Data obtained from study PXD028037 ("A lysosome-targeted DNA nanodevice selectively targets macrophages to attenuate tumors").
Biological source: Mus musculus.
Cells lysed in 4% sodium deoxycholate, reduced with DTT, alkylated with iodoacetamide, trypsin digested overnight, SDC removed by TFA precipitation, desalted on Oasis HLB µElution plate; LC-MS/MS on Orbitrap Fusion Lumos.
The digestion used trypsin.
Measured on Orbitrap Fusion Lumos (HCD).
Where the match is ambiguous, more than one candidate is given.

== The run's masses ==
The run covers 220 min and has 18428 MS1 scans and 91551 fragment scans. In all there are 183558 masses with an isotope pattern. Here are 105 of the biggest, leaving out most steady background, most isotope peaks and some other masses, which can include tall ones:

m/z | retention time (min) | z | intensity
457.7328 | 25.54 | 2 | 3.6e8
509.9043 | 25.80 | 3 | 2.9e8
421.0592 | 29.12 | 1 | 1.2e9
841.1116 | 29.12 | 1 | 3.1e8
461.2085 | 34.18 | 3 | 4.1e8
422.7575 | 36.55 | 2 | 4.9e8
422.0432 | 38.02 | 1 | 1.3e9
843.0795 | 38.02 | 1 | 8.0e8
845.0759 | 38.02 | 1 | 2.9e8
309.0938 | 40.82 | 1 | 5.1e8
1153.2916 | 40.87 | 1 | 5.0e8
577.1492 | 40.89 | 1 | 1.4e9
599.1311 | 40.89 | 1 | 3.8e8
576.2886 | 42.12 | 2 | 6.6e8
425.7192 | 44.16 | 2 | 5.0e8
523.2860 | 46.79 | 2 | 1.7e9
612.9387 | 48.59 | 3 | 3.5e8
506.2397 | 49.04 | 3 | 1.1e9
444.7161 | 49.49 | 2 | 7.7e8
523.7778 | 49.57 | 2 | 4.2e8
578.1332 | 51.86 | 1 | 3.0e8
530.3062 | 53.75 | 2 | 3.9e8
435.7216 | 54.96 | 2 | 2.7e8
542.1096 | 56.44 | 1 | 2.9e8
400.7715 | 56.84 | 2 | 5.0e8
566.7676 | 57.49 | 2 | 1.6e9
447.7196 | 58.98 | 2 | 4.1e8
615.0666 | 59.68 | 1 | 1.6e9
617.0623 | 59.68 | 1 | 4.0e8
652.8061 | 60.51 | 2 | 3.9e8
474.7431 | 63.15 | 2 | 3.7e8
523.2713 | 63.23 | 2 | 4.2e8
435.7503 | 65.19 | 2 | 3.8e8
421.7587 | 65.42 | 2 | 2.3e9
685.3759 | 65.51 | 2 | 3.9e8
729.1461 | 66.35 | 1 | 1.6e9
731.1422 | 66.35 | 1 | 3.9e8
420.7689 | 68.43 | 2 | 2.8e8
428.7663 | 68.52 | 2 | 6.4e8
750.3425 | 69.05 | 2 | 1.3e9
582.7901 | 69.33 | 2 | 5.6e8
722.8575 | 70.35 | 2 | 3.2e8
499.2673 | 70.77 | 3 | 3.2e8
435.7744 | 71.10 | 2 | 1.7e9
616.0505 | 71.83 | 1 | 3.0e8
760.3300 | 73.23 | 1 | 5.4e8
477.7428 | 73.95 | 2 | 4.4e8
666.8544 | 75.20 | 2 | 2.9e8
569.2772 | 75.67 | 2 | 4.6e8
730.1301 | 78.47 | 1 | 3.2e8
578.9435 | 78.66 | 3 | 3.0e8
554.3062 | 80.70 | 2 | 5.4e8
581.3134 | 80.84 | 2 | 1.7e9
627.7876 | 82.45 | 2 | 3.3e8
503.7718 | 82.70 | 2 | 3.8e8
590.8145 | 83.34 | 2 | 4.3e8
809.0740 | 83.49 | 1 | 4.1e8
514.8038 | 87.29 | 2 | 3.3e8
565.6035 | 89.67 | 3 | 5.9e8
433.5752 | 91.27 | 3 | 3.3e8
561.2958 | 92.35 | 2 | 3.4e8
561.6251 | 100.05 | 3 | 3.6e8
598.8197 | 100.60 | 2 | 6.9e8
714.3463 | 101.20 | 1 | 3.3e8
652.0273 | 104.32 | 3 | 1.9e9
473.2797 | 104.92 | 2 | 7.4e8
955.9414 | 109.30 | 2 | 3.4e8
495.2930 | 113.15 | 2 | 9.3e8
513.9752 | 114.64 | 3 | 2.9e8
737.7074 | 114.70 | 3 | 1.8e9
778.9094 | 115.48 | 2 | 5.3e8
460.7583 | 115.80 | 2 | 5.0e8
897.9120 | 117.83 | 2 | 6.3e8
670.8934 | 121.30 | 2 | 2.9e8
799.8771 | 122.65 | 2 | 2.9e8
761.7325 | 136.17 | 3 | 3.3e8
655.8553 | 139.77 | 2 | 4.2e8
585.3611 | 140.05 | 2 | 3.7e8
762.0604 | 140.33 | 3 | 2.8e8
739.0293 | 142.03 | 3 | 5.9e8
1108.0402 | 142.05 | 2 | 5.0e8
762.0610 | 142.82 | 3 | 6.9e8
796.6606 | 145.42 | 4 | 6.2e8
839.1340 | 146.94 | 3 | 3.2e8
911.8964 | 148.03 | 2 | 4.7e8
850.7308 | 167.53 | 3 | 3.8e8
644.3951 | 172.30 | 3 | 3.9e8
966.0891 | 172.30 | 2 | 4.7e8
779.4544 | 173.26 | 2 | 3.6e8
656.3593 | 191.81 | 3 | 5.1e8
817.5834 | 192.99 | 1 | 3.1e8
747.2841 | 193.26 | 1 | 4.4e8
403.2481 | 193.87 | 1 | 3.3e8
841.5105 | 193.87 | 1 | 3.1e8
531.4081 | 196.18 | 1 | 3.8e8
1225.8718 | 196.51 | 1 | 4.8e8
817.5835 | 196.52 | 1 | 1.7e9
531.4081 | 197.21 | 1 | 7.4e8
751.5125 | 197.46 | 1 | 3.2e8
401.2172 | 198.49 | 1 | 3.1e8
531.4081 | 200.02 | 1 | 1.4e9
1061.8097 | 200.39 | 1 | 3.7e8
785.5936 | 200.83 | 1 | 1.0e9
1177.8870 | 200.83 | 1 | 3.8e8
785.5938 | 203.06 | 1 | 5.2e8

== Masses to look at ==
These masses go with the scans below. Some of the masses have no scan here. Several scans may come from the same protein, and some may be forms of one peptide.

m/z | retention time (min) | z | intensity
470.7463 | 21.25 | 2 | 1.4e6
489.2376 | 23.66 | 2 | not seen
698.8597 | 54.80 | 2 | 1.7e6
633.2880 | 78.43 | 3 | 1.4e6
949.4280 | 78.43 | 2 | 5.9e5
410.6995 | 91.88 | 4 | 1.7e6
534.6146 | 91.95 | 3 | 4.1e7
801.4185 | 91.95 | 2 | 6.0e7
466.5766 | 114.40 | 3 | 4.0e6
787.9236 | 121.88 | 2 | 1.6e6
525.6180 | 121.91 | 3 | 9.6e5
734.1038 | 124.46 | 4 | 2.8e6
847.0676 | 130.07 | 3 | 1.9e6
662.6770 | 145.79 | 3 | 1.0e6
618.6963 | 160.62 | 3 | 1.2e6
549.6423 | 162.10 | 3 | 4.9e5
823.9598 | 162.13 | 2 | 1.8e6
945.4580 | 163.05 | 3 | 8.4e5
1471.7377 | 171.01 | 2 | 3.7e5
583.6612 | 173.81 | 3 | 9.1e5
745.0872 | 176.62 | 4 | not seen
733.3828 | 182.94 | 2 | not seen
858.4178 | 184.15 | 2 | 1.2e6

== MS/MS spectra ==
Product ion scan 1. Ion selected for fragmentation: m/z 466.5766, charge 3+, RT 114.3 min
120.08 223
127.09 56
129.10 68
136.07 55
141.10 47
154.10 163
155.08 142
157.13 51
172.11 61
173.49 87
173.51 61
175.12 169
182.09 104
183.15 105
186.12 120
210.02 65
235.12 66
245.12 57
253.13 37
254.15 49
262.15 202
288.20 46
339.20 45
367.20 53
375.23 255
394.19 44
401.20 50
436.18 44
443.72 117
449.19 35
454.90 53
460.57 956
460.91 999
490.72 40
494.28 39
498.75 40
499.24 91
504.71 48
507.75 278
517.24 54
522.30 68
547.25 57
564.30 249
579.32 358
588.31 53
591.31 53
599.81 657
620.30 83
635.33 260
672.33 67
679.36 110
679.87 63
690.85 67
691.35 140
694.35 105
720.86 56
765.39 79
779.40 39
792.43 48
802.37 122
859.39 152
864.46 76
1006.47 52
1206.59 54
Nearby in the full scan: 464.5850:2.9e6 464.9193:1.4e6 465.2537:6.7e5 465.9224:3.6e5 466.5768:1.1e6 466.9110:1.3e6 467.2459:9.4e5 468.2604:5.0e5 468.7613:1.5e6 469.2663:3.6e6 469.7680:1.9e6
Fragment annotation: y1 175.12 | y2 262.15 | y3 375.23 | y4 522.30 | y5 579.32 | y7++ 394.19 | y8++ 443.72 | y9++ 507.75 | y10++ 564.30 | y11++ 599.81 | y12++ 635.33 | y2-NH3 245.12 | y9-H2O++ 498.75 | y9-NH3++ 499.24 | b2-H2O 182.09 | b3-H2O 253.13 | b4-NH3 367.20 | b5-H2O 494.28 | b8-NH3 802.37 | b9-NH3 859.39 | b10-NH3 1006.47 | a2 172.11 | precursor-H2O+++ 460.57 | internal-QVAD(na) 436.18 | imm(F) 120.08 | precursor-H2O+++ iso1 460.91
Candidate: QAALQVADGFISR, carrying a sodium ion in place of a proton (+21.982 Da) at an undetermined site 90%

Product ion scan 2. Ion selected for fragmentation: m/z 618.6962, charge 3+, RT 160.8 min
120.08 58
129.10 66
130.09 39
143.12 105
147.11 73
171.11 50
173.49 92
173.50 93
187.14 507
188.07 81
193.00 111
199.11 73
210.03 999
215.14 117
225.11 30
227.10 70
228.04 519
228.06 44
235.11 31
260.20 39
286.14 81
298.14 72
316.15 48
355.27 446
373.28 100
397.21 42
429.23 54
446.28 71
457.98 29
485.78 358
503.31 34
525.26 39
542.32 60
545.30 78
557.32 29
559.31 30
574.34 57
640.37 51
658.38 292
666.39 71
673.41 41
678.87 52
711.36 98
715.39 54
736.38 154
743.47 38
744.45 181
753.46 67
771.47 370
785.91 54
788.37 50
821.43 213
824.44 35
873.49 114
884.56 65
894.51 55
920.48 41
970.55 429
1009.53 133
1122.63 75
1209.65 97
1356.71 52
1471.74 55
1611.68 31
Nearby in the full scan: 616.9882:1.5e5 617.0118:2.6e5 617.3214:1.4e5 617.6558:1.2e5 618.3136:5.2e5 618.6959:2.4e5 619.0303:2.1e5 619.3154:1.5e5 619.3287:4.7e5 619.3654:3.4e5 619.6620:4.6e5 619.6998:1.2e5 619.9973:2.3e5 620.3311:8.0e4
Fragment annotation: y1 147.11 | y2 260.20 | y3 446.28 | y4 574.34 | y5 673.41 | y6 744.45 | y7 873.49 | y8 970.55 | y8++ 485.78 | y9++ 542.32 | b5 545.30 | b6 658.38 | b7 771.47 | b8 884.56 | y1-H2O 129.10 | y1-NH3 130.09 | y4-NH3 557.32 | b6-H2O 640.37 | b7-H2O 753.46 | a7 743.47 | internal-PEA 298.14 | internal-PEAV 397.21 | internal-PEAVQW 711.36
Candidate: TKTDVLILPEAVQWIK 99%
Further peaks fit a co-eluting peptide: TIAVDFSLDDIYDKIK, 3+, precursor 619.33. Ions: b2 215.14 | y5 666.39 | y7 894.51 | y8 1009.53 | y10 1209.65 | y11 1356.71 | y12 1471.74

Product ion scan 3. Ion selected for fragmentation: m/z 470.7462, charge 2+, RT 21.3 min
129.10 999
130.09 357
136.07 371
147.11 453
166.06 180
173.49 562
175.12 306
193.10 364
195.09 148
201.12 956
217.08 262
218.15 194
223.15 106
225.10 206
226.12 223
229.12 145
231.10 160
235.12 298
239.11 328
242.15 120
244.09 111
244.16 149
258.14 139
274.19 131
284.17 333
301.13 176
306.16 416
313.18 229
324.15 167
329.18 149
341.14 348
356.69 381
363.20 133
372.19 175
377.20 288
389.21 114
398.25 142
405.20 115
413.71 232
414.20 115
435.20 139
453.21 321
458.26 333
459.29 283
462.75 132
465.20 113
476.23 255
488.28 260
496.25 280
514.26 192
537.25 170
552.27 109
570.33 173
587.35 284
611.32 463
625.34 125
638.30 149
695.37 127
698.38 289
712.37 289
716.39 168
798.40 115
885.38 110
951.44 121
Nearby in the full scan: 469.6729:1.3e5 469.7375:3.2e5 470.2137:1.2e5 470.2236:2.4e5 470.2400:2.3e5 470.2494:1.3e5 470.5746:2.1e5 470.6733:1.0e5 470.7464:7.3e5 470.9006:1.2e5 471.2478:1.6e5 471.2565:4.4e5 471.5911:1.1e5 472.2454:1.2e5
Fragment annotation: y1 147.11 | y3 389.21 | y4 488.28 | y5 625.34 | y5++ 313.18 | y6 712.37 | y6++ 356.69 | b2 229.12 | b4 453.21 | b5 552.27 | y1-H2O 129.10 | y1-NH3 130.09 | y3-NH3 372.19 | b4-H2O 435.20 | a2 201.12
Candidate: DLSHVQNK 95%

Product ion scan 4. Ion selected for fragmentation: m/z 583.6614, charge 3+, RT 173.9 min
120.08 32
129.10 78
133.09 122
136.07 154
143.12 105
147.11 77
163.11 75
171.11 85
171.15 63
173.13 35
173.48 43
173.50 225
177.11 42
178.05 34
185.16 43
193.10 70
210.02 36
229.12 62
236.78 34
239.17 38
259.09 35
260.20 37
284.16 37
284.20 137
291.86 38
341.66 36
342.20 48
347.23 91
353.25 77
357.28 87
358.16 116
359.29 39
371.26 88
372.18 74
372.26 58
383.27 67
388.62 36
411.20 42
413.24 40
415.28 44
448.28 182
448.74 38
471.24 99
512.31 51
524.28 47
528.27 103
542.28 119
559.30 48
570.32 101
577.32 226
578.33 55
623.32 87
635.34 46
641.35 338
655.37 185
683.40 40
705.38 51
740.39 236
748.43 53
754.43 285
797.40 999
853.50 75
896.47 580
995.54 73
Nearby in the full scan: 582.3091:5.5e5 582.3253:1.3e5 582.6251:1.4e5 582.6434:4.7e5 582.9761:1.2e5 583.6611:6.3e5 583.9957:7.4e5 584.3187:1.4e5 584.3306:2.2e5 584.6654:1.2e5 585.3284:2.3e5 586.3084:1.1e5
Fragment annotation: y1 147.11 | y2 260.20 | y3 347.23 | y4 448.28 | y5 577.32 | y6 740.39 | y7 797.40 | y8 896.47 | y8++ 448.74 | y9 995.54 | b2 171.11 | b3 284.20 | b4 383.27 | b5 512.31 | b6 641.35 | b7 754.43 | b8 853.50 | y1-H2O 129.10 | y5-H2O 559.30 | a2 143.12 | internal-VE 229.12 | internal-EE 259.09 | internal-IVE 342.20 | internal-VEE 358.16 | internal-EEL 372.18 | internal-AIVE 413.24 | internal-IVEE 471.24 | imm(Y) 136.07
Candidate: VAIVEELVVGYETSLK 99%

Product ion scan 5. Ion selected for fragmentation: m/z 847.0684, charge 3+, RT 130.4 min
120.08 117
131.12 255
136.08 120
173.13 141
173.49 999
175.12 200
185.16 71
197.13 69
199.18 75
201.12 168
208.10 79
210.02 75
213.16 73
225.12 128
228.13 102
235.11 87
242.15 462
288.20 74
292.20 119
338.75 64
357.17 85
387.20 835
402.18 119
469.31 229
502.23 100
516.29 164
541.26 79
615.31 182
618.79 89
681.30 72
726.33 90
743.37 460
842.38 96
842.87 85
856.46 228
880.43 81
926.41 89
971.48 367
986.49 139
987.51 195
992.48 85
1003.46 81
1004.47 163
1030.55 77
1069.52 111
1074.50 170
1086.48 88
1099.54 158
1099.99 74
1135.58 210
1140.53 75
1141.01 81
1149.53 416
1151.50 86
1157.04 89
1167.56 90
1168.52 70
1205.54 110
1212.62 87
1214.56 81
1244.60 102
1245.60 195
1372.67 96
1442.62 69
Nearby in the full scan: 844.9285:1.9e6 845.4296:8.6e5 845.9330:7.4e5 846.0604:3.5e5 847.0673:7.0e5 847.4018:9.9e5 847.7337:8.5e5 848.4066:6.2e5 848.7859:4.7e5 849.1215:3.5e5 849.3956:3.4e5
Fragment annotation: y1 175.12 | y3 387.20 | y4 502.23 | y5 615.31 | y6 743.37 | y7 856.46 | y8 971.48 | y9 1099.54 | y10 1212.62 | y11 1372.67 | y18++ 1069.52 | y19++ 1149.53 | b2 242.15 | b3 402.18 | b10 1167.56 | b14++ 842.38 | y6-NH3 726.33 | y9-H2O++ 541.26 | y19-H2O++ 1140.53 | y19-NH3++ 1141.01 | b2-NH3 225.12 | internal-SL-CO 173.13 | internal-SL 201.12 | internal-LQD 357.17
Candidate: LQC(cam)SLDAHEIC(cam)LQDIQLDPDR 99%

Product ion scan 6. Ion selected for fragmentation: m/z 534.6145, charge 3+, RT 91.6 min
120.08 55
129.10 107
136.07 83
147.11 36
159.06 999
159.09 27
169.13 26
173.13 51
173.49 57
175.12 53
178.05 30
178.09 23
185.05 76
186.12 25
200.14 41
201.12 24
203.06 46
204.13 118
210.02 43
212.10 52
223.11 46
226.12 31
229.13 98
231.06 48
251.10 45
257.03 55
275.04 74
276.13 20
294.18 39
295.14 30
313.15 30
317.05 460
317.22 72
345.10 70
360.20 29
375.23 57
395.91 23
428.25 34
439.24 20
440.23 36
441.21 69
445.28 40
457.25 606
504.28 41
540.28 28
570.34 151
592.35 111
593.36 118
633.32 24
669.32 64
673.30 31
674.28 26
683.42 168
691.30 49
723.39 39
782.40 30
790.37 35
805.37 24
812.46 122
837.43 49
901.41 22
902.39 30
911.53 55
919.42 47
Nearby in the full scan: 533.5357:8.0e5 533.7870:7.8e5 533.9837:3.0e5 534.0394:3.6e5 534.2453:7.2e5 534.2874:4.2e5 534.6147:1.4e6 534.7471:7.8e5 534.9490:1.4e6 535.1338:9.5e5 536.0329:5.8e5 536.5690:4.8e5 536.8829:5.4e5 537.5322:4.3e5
Fragment annotation: y1 175.12 | y3 360.20 | y4 457.25 | y4++ 229.13 | y5 570.34 | y6 683.42 | y7 812.46 | y8 911.53 | b2 251.10 | b6 691.30 | b7 790.37 | b8 919.42 | y4-H2O 439.24 | y4-NH3 440.23 | b6-H2O 673.30 | b6-NH3 674.28 | b8-H2O 901.41 | b8-NH3 902.39 | a2 223.11 | internal-PNT-H2O 295.14 | internal-PNT 313.15 | internal-PNTQ 441.21 | internal-PNTQV 540.28 | internal-PNTQVE 669.32 | imm(Y) 136.07
Candidate: YSPNTQVEILPQGR 99%

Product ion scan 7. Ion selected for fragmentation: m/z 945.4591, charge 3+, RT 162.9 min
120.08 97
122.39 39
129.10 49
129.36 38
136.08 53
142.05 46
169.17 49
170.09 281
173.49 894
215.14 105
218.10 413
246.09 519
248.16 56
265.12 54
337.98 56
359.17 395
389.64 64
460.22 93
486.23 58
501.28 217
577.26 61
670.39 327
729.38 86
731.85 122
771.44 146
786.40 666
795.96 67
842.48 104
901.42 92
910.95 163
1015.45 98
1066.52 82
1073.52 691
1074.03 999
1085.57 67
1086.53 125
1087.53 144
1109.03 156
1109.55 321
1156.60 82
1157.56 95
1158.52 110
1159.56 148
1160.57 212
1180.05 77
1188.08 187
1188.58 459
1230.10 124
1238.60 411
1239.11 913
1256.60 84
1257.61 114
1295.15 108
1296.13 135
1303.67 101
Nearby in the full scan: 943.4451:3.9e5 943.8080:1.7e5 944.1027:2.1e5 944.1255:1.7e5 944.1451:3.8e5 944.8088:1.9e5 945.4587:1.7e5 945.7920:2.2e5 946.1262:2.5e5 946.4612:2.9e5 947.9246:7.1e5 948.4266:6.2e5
Fragment annotation: y4 501.28 | y6 729.38 | y8 901.42 | y9 1015.45 | y12 1256.60 | y20++ 1073.52 | y21++ 1109.03 | y22++ 1159.56 | y23++ 1188.08 | y24++ 1238.60 | y25++ 1295.15 | b2 246.09 | b3 359.17 | b4 460.22 | b8 786.40 | y24-NH3++ 1230.10 | a2 218.10 | y20++ iso1 1074.03 | y23++ iso1 1188.58 | y24++ iso1 1239.11 | y12 iso1 1257.61
Candidate: NMITGTAPLDGC(cam)ILVVAANDGPMPQTR with a sodium ion in place of a proton (+21.982 Da); the site is not settled 40%

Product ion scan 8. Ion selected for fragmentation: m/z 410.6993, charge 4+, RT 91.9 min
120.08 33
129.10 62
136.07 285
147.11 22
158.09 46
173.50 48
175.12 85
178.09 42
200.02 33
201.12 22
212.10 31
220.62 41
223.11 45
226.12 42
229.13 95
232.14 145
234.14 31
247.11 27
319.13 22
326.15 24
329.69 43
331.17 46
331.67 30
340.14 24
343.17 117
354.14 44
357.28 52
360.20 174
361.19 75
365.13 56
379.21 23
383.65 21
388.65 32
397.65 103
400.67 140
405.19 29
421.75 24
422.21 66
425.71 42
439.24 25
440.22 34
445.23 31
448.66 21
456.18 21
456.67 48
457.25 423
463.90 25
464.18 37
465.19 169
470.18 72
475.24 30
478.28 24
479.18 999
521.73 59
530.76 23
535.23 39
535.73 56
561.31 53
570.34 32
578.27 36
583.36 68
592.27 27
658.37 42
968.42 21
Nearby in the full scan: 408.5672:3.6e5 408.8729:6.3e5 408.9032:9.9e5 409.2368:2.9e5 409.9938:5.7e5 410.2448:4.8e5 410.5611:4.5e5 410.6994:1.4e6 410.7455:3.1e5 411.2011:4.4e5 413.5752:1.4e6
Relative to scan 6, this peptide measures about 37.95 Da heavier. Shared peaks include scan 6's y1, y3, y4, y4++ and y5.
Fragment annotation: y1 175.12 | y2 232.14 | y3 360.20 | y4 457.25 | y4++ 229.13 | y5 570.34 | y7++ 425.71 | y8++ 475.24 | y1-NH3 158.09 | y3-NH3 343.17 | y4-H2O 439.24 | y4-NH3 440.22 | y4-NH3++ 220.62 | a2 223.11 | imm(Y) 136.07
Candidate: YSPNTQVEILPQGR plus a calcium ion in place of two protons (+37.947 Da), site not determined 90%

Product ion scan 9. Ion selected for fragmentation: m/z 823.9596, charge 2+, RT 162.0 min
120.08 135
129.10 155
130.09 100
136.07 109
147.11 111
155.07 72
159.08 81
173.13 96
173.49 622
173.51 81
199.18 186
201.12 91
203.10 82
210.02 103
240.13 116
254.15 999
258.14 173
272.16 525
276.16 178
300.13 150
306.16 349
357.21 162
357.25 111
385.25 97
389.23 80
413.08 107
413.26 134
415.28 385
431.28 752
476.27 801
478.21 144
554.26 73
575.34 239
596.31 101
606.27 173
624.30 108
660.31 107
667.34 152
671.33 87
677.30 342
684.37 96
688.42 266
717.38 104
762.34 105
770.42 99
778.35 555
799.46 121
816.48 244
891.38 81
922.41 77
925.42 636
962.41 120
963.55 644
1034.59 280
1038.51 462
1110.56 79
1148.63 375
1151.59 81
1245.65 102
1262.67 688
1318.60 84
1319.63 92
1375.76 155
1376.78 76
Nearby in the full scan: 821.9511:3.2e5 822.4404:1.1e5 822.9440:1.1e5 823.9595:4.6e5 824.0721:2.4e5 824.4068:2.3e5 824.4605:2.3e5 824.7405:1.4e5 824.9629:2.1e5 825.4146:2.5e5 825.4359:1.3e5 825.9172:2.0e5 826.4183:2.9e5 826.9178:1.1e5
Fragment annotation: y1 147.11 | y2 276.16 | y4 476.27 | y5 575.34 | y6 688.42 | y7 816.48 | y8 963.55 | y9 1034.59 | y10 1148.63 | y11 1262.67 | y12 1375.76 | b2 159.08 | b3 272.16 | b4 385.25 | b7 684.37 | y1-H2O 129.10 | y1-NH3 130.09 | y2-H2O 258.14 | y7-NH3 799.46 | y11-NH3 1245.65 | b3-H2O 254.15 | b6-NH3 596.31 | b7-NH3 667.34 | internal-SL-CO 173.13 | internal-SL 201.12 | internal-NNA 300.13 | imm(F) 120.08
Candidate: ASLINNAFQLVSIEK 99%

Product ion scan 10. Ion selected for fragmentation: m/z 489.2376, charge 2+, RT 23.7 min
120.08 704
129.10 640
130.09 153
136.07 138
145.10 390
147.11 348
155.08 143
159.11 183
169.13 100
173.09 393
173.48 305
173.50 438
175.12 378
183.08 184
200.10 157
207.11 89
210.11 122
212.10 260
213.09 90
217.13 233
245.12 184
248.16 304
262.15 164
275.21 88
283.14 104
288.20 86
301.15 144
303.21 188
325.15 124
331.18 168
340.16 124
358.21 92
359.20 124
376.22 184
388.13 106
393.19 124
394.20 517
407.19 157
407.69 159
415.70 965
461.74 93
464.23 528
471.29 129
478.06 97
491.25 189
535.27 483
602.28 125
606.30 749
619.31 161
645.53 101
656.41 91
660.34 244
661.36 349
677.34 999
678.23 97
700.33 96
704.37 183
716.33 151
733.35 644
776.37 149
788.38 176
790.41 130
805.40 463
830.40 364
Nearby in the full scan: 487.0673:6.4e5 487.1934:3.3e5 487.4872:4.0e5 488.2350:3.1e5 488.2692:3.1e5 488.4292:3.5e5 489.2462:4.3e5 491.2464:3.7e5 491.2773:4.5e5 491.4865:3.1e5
Fragment annotation: y1 147.11 | y2 248.16 | y3 376.22 | y4 491.25 | y5 619.31 | y6 733.35 | y7 830.40 | y7++ 415.70 | b2 245.12 | y1-H2O 129.10 | y1-NH3 130.09 | y3-H2O 358.21 | y3-NH3 359.20 | y5-NH3 602.28 | y5-H2O++ 301.15 | y6-NH3 716.33 | y7-NH3++ 407.19 | a2 217.13 | internal-PNQ 340.16 | imm(F) 120.08 | y7-NH3++ iso1 407.69
Candidate: FPNQN(deam)QTK 99%

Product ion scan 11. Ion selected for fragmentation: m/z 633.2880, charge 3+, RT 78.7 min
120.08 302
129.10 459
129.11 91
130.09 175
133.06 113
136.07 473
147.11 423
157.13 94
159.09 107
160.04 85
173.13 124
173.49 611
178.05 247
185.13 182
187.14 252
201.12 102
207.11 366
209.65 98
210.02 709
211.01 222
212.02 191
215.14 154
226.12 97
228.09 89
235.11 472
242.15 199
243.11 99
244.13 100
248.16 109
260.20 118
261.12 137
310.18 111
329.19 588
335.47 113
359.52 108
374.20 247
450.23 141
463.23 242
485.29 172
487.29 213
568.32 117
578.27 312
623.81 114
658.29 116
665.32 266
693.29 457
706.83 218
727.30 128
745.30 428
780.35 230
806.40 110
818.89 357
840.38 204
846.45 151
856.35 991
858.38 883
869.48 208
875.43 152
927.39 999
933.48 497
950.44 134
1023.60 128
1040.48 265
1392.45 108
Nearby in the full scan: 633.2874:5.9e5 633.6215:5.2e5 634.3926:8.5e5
Fragment annotation: y1 147.11 | y4 463.23 | y6 693.29 | y7 856.35 | y8 927.39 | y9 1040.48 | b2 244.13 | b7 745.30 | b8 858.38 | y1-H2O 129.10 | y1-NH3 130.09 | b2-H2O 226.12 | b7-H2O 727.30 | b8-H2O 840.38 | imm(Y) 136.07
Candidate: DKEAEDGIIAYDDC(cam)GVK 99%

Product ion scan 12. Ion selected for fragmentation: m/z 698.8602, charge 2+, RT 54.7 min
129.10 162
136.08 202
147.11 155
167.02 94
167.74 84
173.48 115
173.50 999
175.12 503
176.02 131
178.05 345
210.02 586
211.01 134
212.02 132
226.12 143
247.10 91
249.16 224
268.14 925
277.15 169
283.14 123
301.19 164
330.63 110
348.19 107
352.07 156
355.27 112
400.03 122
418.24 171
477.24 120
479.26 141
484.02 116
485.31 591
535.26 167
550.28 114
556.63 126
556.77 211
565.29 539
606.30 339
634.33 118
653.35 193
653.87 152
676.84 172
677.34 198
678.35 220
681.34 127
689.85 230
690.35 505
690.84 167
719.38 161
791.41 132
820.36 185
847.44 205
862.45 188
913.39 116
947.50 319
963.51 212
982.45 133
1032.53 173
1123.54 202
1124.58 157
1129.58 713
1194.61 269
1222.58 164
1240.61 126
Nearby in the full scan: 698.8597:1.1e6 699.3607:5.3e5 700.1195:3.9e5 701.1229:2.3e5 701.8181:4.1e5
Fragment annotation: y1 175.12 | y4 535.26 | y5 606.30 | y6 719.38 | y7 847.44 | y9 1032.53 | y10 1129.58 | y10++ 565.29 | b2 268.14 | b5 550.28 | b7 791.41 | b8 862.45 | b9 963.51 | b10 1123.54 | b11 1222.58 | y10-NH3++ 556.77 | y11-H2O++ 634.33 | precursor-H2O++ 689.85 | precursor-NH3++ 690.35 | internal-PGQ 283.14
Candidate: (pyro)-QRPGQQIATC(cam)VR 99%

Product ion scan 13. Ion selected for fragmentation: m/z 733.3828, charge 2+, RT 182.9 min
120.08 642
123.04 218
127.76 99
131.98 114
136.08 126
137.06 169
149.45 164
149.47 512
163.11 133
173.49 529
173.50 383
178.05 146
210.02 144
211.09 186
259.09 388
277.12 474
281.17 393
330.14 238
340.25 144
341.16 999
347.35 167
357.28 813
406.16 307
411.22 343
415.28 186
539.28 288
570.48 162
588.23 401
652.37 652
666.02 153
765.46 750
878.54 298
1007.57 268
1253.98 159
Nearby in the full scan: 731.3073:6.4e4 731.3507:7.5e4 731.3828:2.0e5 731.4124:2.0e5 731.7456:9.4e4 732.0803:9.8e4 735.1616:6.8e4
Fragment annotation: y3 411.22 | y4 539.28 | y5 652.37 | y6 765.46 | y7 878.54 | y8 1007.57 | b3 330.14 | b5 588.23 | internal-FEE 406.16 | imm(F) 120.08 | imm(Y) 136.08
Candidate: (pyro)-QAFEEIILQYTK 99%

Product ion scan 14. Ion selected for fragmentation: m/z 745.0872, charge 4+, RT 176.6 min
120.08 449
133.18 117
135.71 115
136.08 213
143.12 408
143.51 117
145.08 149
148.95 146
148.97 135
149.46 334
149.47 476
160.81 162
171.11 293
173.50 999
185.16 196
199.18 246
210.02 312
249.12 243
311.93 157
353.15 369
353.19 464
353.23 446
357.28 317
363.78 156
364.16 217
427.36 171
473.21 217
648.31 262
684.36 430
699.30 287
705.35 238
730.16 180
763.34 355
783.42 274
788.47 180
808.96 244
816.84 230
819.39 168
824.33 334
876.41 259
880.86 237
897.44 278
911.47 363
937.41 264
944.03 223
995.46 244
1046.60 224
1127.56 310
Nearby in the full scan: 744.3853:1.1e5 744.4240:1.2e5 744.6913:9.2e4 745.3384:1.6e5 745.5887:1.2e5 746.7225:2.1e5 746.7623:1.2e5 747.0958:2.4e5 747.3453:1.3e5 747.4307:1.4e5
Fragment annotation: y3 364.16 | y6 648.31 | y7 763.34 | y8 876.41 | y12++ 699.30 | y14++ 824.33 | y15++ 880.86 | y16++ 937.41 | b2 171.11 | a2 143.12 | imm(F) 120.08
Candidate: VADSSPFASELLIPDDC(cam)FVLDNGLC(cam)GK + a calcium ion in place of two protons (+37.947 Da) (site open) 40%

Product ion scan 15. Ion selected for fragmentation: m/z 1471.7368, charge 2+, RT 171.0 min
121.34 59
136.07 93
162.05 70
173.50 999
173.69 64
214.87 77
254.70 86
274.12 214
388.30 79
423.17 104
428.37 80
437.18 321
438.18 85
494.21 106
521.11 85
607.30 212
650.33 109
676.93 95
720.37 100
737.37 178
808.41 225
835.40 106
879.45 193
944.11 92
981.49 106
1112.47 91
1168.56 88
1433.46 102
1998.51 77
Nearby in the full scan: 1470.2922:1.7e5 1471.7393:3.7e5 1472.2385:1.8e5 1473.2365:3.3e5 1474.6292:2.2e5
Fragment annotation: none
Candidate: no peptide assigned

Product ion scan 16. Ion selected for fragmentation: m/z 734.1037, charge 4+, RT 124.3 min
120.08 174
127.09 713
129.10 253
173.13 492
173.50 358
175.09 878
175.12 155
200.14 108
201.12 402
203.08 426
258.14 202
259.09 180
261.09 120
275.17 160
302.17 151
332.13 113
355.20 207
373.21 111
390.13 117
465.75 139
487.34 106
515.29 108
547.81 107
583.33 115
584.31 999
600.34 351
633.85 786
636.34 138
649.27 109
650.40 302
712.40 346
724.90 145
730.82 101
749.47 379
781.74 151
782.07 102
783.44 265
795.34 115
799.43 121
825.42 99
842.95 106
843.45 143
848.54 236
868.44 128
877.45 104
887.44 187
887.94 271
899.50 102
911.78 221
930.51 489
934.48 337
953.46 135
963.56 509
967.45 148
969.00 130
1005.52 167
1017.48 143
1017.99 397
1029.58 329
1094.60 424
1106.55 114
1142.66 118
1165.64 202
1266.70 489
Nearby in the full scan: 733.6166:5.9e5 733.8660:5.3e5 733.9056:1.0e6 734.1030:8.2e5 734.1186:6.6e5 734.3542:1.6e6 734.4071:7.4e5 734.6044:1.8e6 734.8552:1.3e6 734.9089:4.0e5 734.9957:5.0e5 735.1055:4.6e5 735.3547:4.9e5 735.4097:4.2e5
Fragment annotation: y2 275.17 | y5 584.31 | y6 712.40 | y7 783.44 | y8 930.51 | y8++ 465.75 | y9 1029.58 | y9++ 515.29 | y10 1142.66 | y11++ 636.34 | y15++ 842.95 | b2 203.08 | b3 332.13 | y1-H2O 129.10 | y2-NH3 258.14 | a2 175.09 | internal-MEE 390.13 | imm(F) 120.08 | y15++ iso1 843.45
Candidate: AMEEMN(deam)GKDLEGENIEIVFAKPPDQK 70% or AMEEMNGKDLEGEN(deam)IEIVFAKPPDQK 15%
The fragments leave the site open.

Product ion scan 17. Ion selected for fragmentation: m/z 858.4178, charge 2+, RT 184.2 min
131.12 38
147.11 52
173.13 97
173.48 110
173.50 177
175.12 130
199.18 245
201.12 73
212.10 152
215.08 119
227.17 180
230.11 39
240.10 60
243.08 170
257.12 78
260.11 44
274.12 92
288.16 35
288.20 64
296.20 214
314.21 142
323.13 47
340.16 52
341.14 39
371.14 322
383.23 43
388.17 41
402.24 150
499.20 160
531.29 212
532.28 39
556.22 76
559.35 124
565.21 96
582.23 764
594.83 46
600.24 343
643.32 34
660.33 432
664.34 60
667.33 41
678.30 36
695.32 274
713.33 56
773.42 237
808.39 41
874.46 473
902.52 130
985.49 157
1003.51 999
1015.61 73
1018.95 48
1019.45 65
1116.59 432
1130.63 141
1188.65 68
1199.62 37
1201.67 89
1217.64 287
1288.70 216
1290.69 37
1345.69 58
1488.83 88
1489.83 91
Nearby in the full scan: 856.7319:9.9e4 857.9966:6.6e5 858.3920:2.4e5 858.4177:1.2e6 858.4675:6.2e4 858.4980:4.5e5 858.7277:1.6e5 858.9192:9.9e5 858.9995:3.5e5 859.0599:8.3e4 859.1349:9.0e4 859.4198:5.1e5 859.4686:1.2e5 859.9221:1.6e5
Fragment annotation: y1 175.12 | y2 288.20 | y3 402.24 | y4 531.29 | y5 660.33 | y6 773.42 | y7 874.46 | y8 1003.51 | y9 1116.59 | y10 1217.64 | y11 1345.69 | b2 243.08 | b3 371.14 | b4 499.20 | b5 600.24 | b6 713.33 | y8-H2O 985.49 | y10-H2O 1199.62 | y11-H2O++ 664.34 | b5-H2O 582.23 | b6-H2O 695.32 | a2 215.08 | internal-QT-H2O 212.10 | internal-QT 230.11 | internal-QQ 257.12
Candidate: C(pyrocam)VQQTIETIEENIR 75%

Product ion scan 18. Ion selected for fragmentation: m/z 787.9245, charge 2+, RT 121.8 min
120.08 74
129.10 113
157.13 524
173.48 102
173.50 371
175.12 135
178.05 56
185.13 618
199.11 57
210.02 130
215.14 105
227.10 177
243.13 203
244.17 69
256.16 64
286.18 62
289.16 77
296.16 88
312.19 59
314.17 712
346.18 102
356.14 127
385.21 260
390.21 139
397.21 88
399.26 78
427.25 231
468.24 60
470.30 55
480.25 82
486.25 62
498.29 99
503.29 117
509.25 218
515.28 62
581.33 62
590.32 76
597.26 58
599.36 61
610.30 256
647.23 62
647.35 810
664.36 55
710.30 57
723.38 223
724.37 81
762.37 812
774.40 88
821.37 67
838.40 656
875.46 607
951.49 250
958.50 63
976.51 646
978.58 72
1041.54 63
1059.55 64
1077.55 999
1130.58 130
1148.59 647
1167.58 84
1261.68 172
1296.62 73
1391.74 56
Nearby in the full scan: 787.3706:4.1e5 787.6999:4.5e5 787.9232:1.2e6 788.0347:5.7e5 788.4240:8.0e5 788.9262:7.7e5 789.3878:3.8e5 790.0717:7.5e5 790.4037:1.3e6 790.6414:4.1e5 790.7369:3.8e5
Fragment annotation: y1 175.12 | y2 289.16 | y3 390.21 | y4 503.29 | y5 590.32 | y6 647.35 | y7 762.37 | y8 875.46 | y9 976.51 | y10 1077.55 | y11 1148.59 | y12 1261.68 | b2 185.13 | b3 314.17 | b4 427.25 | b5 498.29 | y9-H2O 958.50 | y9-NH3++ 480.25 | y10-H2O 1059.55 | y11-H2O 1130.58 | b3-H2O 296.16 | b6-H2O 581.33 | a2 157.13 | a3 286.18 | a4 399.26 | a5 470.30 | internal-TL 215.14 | internal-IE 243.13
Candidate: AIELATTLDGSLTNR 99%

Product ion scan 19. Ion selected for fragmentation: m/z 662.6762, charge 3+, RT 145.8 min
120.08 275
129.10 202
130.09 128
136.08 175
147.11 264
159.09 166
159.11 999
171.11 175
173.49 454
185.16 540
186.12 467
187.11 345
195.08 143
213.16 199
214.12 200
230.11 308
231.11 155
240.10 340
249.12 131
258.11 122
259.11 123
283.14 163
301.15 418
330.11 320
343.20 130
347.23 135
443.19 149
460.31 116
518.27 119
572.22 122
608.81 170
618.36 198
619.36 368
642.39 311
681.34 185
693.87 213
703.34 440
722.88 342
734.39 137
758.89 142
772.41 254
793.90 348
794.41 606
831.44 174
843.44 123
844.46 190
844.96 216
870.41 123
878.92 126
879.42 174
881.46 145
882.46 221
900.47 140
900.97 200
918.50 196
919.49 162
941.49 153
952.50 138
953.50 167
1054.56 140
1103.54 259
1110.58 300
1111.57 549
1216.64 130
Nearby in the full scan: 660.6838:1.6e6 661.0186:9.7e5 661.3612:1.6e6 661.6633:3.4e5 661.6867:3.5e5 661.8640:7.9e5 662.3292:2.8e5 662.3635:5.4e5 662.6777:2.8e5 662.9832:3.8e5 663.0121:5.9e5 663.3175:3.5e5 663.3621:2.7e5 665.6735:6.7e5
Fragment annotation: y1 147.11 | y3 347.23 | y4 460.31 | y9 1103.54 | y10++ 608.81 | y12++ 693.87 | y14++ 793.90 | y15++ 843.44 | y16++ 900.47 | b2 187.11 | b3 301.15 | y1-H2O 129.10 | y1-NH3 130.09 | y17-NH3++ 941.49 | b3-H2O 283.14 | a2 159.11 | internal-AEG-H2O 240.10 | internal-AEG 258.11 | imm(F) 120.08 | y14++ iso1 794.41 | y16++ iso1 900.97
Candidate: SVNVAEGLIEDHFDITVK 99%

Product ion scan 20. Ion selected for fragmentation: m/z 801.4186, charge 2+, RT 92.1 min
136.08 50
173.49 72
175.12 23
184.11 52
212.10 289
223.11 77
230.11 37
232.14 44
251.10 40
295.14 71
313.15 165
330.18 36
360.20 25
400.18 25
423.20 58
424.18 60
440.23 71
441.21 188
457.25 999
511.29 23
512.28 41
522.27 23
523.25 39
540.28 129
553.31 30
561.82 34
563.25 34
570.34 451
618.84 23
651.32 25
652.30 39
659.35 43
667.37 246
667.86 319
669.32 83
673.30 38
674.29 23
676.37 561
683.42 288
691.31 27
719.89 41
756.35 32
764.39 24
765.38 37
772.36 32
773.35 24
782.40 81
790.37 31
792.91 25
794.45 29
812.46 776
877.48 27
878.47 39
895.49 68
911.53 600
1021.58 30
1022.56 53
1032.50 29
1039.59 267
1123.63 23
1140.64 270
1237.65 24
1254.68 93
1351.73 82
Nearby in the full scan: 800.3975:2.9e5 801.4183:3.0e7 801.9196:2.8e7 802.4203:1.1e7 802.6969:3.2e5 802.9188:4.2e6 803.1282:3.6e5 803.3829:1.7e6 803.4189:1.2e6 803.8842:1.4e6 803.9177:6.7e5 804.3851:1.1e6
Same neutral mass as scan 6, in a different charge state and at about the same time. Recurring here: that scan's b7, y1, y3, y4, y5, y6, y7 and y8.
Fragment annotation: y1 175.12 | y2 232.14 | y3 360.20 | y4 457.25 | y5 570.34 | y6 683.42 | y7 812.46 | y8 911.53 | y9 1039.59 | y10 1140.64 | y11 1254.68 | y12 1351.73 | y12++ 676.37 | y13++ 719.89 | b2 251.10 | b5 563.25 | b6 691.31 | b7 790.37 | b9 1032.50 | y4-NH3 440.23 | y5-NH3 553.31 | y7-H2O 794.45 | y9-H2O 1021.58 | y9-NH3 1022.56 | y9-H2O++ 511.29 | y10-H2O++ 561.82 | y11-NH3 1237.65 | y11-H2O++ 618.84 | y12-H2O++ 667.37 | y12-NH3++ 667.86 | b6-H2O 673.30 | b7-H2O 772.36 | b7-NH3 773.35 | a2 223.11 | precursor-NH3++ 792.91 | internal-PN-CO 184.11 | internal-PN 212.10 | internal-TQ 230.11 | internal-PNT-H2O 295.14 | internal-PNT 313.15 | internal-SPNT 400.18 | internal-PNTQ 441.21 | internal-PNTQV 540.28 | internal-PNTQVE 669.32 | imm(Y) 136.08
Candidate: YSPNTQVEILPQGR 99%

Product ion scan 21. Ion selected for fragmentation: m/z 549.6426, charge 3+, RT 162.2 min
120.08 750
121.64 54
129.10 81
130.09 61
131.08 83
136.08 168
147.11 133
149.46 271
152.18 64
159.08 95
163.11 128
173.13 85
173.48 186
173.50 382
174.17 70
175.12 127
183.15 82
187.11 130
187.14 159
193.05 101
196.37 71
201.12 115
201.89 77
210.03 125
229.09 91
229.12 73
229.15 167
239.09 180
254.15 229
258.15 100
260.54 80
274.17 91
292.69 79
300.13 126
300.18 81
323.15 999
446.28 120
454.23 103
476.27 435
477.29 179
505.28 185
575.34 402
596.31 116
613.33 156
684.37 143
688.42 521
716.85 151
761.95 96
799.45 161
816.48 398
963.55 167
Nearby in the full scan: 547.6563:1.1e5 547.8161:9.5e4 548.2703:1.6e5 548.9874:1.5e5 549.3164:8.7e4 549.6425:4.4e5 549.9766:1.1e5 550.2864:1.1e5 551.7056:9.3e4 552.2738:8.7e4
Same neutral mass as scan 9, at another charge and at about the same time. Shared peaks include that scan's b2, b7, y1, y4, y5, y6, y7 and y8.
Fragment annotation: y1 147.11 | y4 476.27 | y5 575.34 | y6 688.42 | y7 816.48 | y8 963.55 | b2 159.08 | b6 613.33 | b7 684.37 | y1-H2O 129.10 | y1-NH3 130.09 | y2-H2O 258.15 | b3-H2O 254.15 | b6-NH3 596.31 | a2 131.08 | internal-SL-CO 173.13 | internal-VS 187.11 | internal-SL 201.12 | internal-NN 229.09 | internal-NNA 300.13 | imm(F) 120.08
Candidate: ASLINNAFQLVSIEK 99%

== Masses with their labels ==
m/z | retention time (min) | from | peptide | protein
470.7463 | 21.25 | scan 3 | DLSHVQNK | Syncrip
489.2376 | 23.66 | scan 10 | FPNQN(deam)QTK | Cox6b1
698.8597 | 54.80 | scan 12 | (pyro)-QRPGQQIATC(cam)VR | Csde1
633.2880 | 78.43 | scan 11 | DKEAEDGIIAYDDC(cam)GVK | Csde1
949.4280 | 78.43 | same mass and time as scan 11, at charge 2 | DKEAEDGIIAYDDC(cam)GVK | Csde1
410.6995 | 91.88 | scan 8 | YSPNTQVEILPQGR with a calcium ion in place of two protons (+37.947 Da); the site is not settled | Capg
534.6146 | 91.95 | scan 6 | YSPNTQVEILPQGR | Capg
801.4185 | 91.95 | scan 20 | YSPNTQVEILPQGR | Capg
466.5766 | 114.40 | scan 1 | QAALQVADGFISR with a sodium ion in place of a proton (+21.982 Da) (unlocalised) | Capg
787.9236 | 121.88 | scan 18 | AIELATTLDGSLTNR | Naa15
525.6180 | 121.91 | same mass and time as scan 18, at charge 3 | AIELATTLDGSLTNR | Naa15
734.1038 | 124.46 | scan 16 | AMEEMN(deam)GKDLEGENIEIVFAKPPDQK (site uncertain) | Syncrip
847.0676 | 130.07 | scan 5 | LQC(cam)SLDAHEIC(cam)LQDIQLDPDR | Gabpa
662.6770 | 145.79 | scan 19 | SVNVAEGLIEDHFDITVK | Erap1
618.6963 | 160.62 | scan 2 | TKTDVLILPEAVQWIK | Erap1
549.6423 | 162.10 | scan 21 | ASLINNAFQLVSIEK | Erap1
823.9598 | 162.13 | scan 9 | ASLINNAFQLVSIEK | Erap1
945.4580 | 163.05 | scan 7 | NMITGTAPLDGC(cam)ILVVAANDGPMPQTR and a sodium ion in place of a proton (+21.982 Da), position not fixed by the fragments (only a guess) | Tufm, if the peptide is right
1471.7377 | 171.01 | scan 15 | unassigned | -
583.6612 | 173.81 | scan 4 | VAIVEELVVGYETSLK | Naa15
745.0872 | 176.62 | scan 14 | VADSSPFASELLIPDDC(cam)FVLDNGLC(cam)GK, carrying a calcium ion in place of two protons (+37.947 Da) at an undetermined site (only a guess) | Capg, if the peptide is right
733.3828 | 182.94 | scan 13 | (pyro)-QAFEEIILQYTK | Atg16l1
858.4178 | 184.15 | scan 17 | C(pyrocam)VQQTIETIEENIR (uncertain) | Erap1, if the peptide is right

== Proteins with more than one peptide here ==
- Scans 1, 6, 8 and 20: 2 peptides of Macrophage-capping protein (Capg, Q99LB4). These scans cover residues 308-320 and 323-336 of its 349 residues. Scan 14 may belong here too.
- Scans 2, 9, 19 and 21: 3 peptides of Endoplasmic reticulum aminopeptidase 1 (Erap1, Q9EQH2). These scans cover residues 213-230, 573-588 and 626-640 of its 930 residues. Scan 17 may belong here too.
- Scans 3 and 16: 2 peptides of Heterogeneous nuclear ribonucleoprotein Q (Syncrip, Q7TMK9). These scans cover residues 84-91 and 387-412 of its 623 residues.
- Scans 4 and 18: 2 peptides of N-alpha-acetyltransferase 15, NatA auxiliary subunit (Naa15, Q80UM3). These scans cover residues 339-354 and 782-796 of its 865 residues.
- Scans 11 and 12: 2 peptides of Cold shock domain-containing protein E1 (Csde1, Q91W50). These scans cover residues 451-467 and 497-508 of its 798 residues.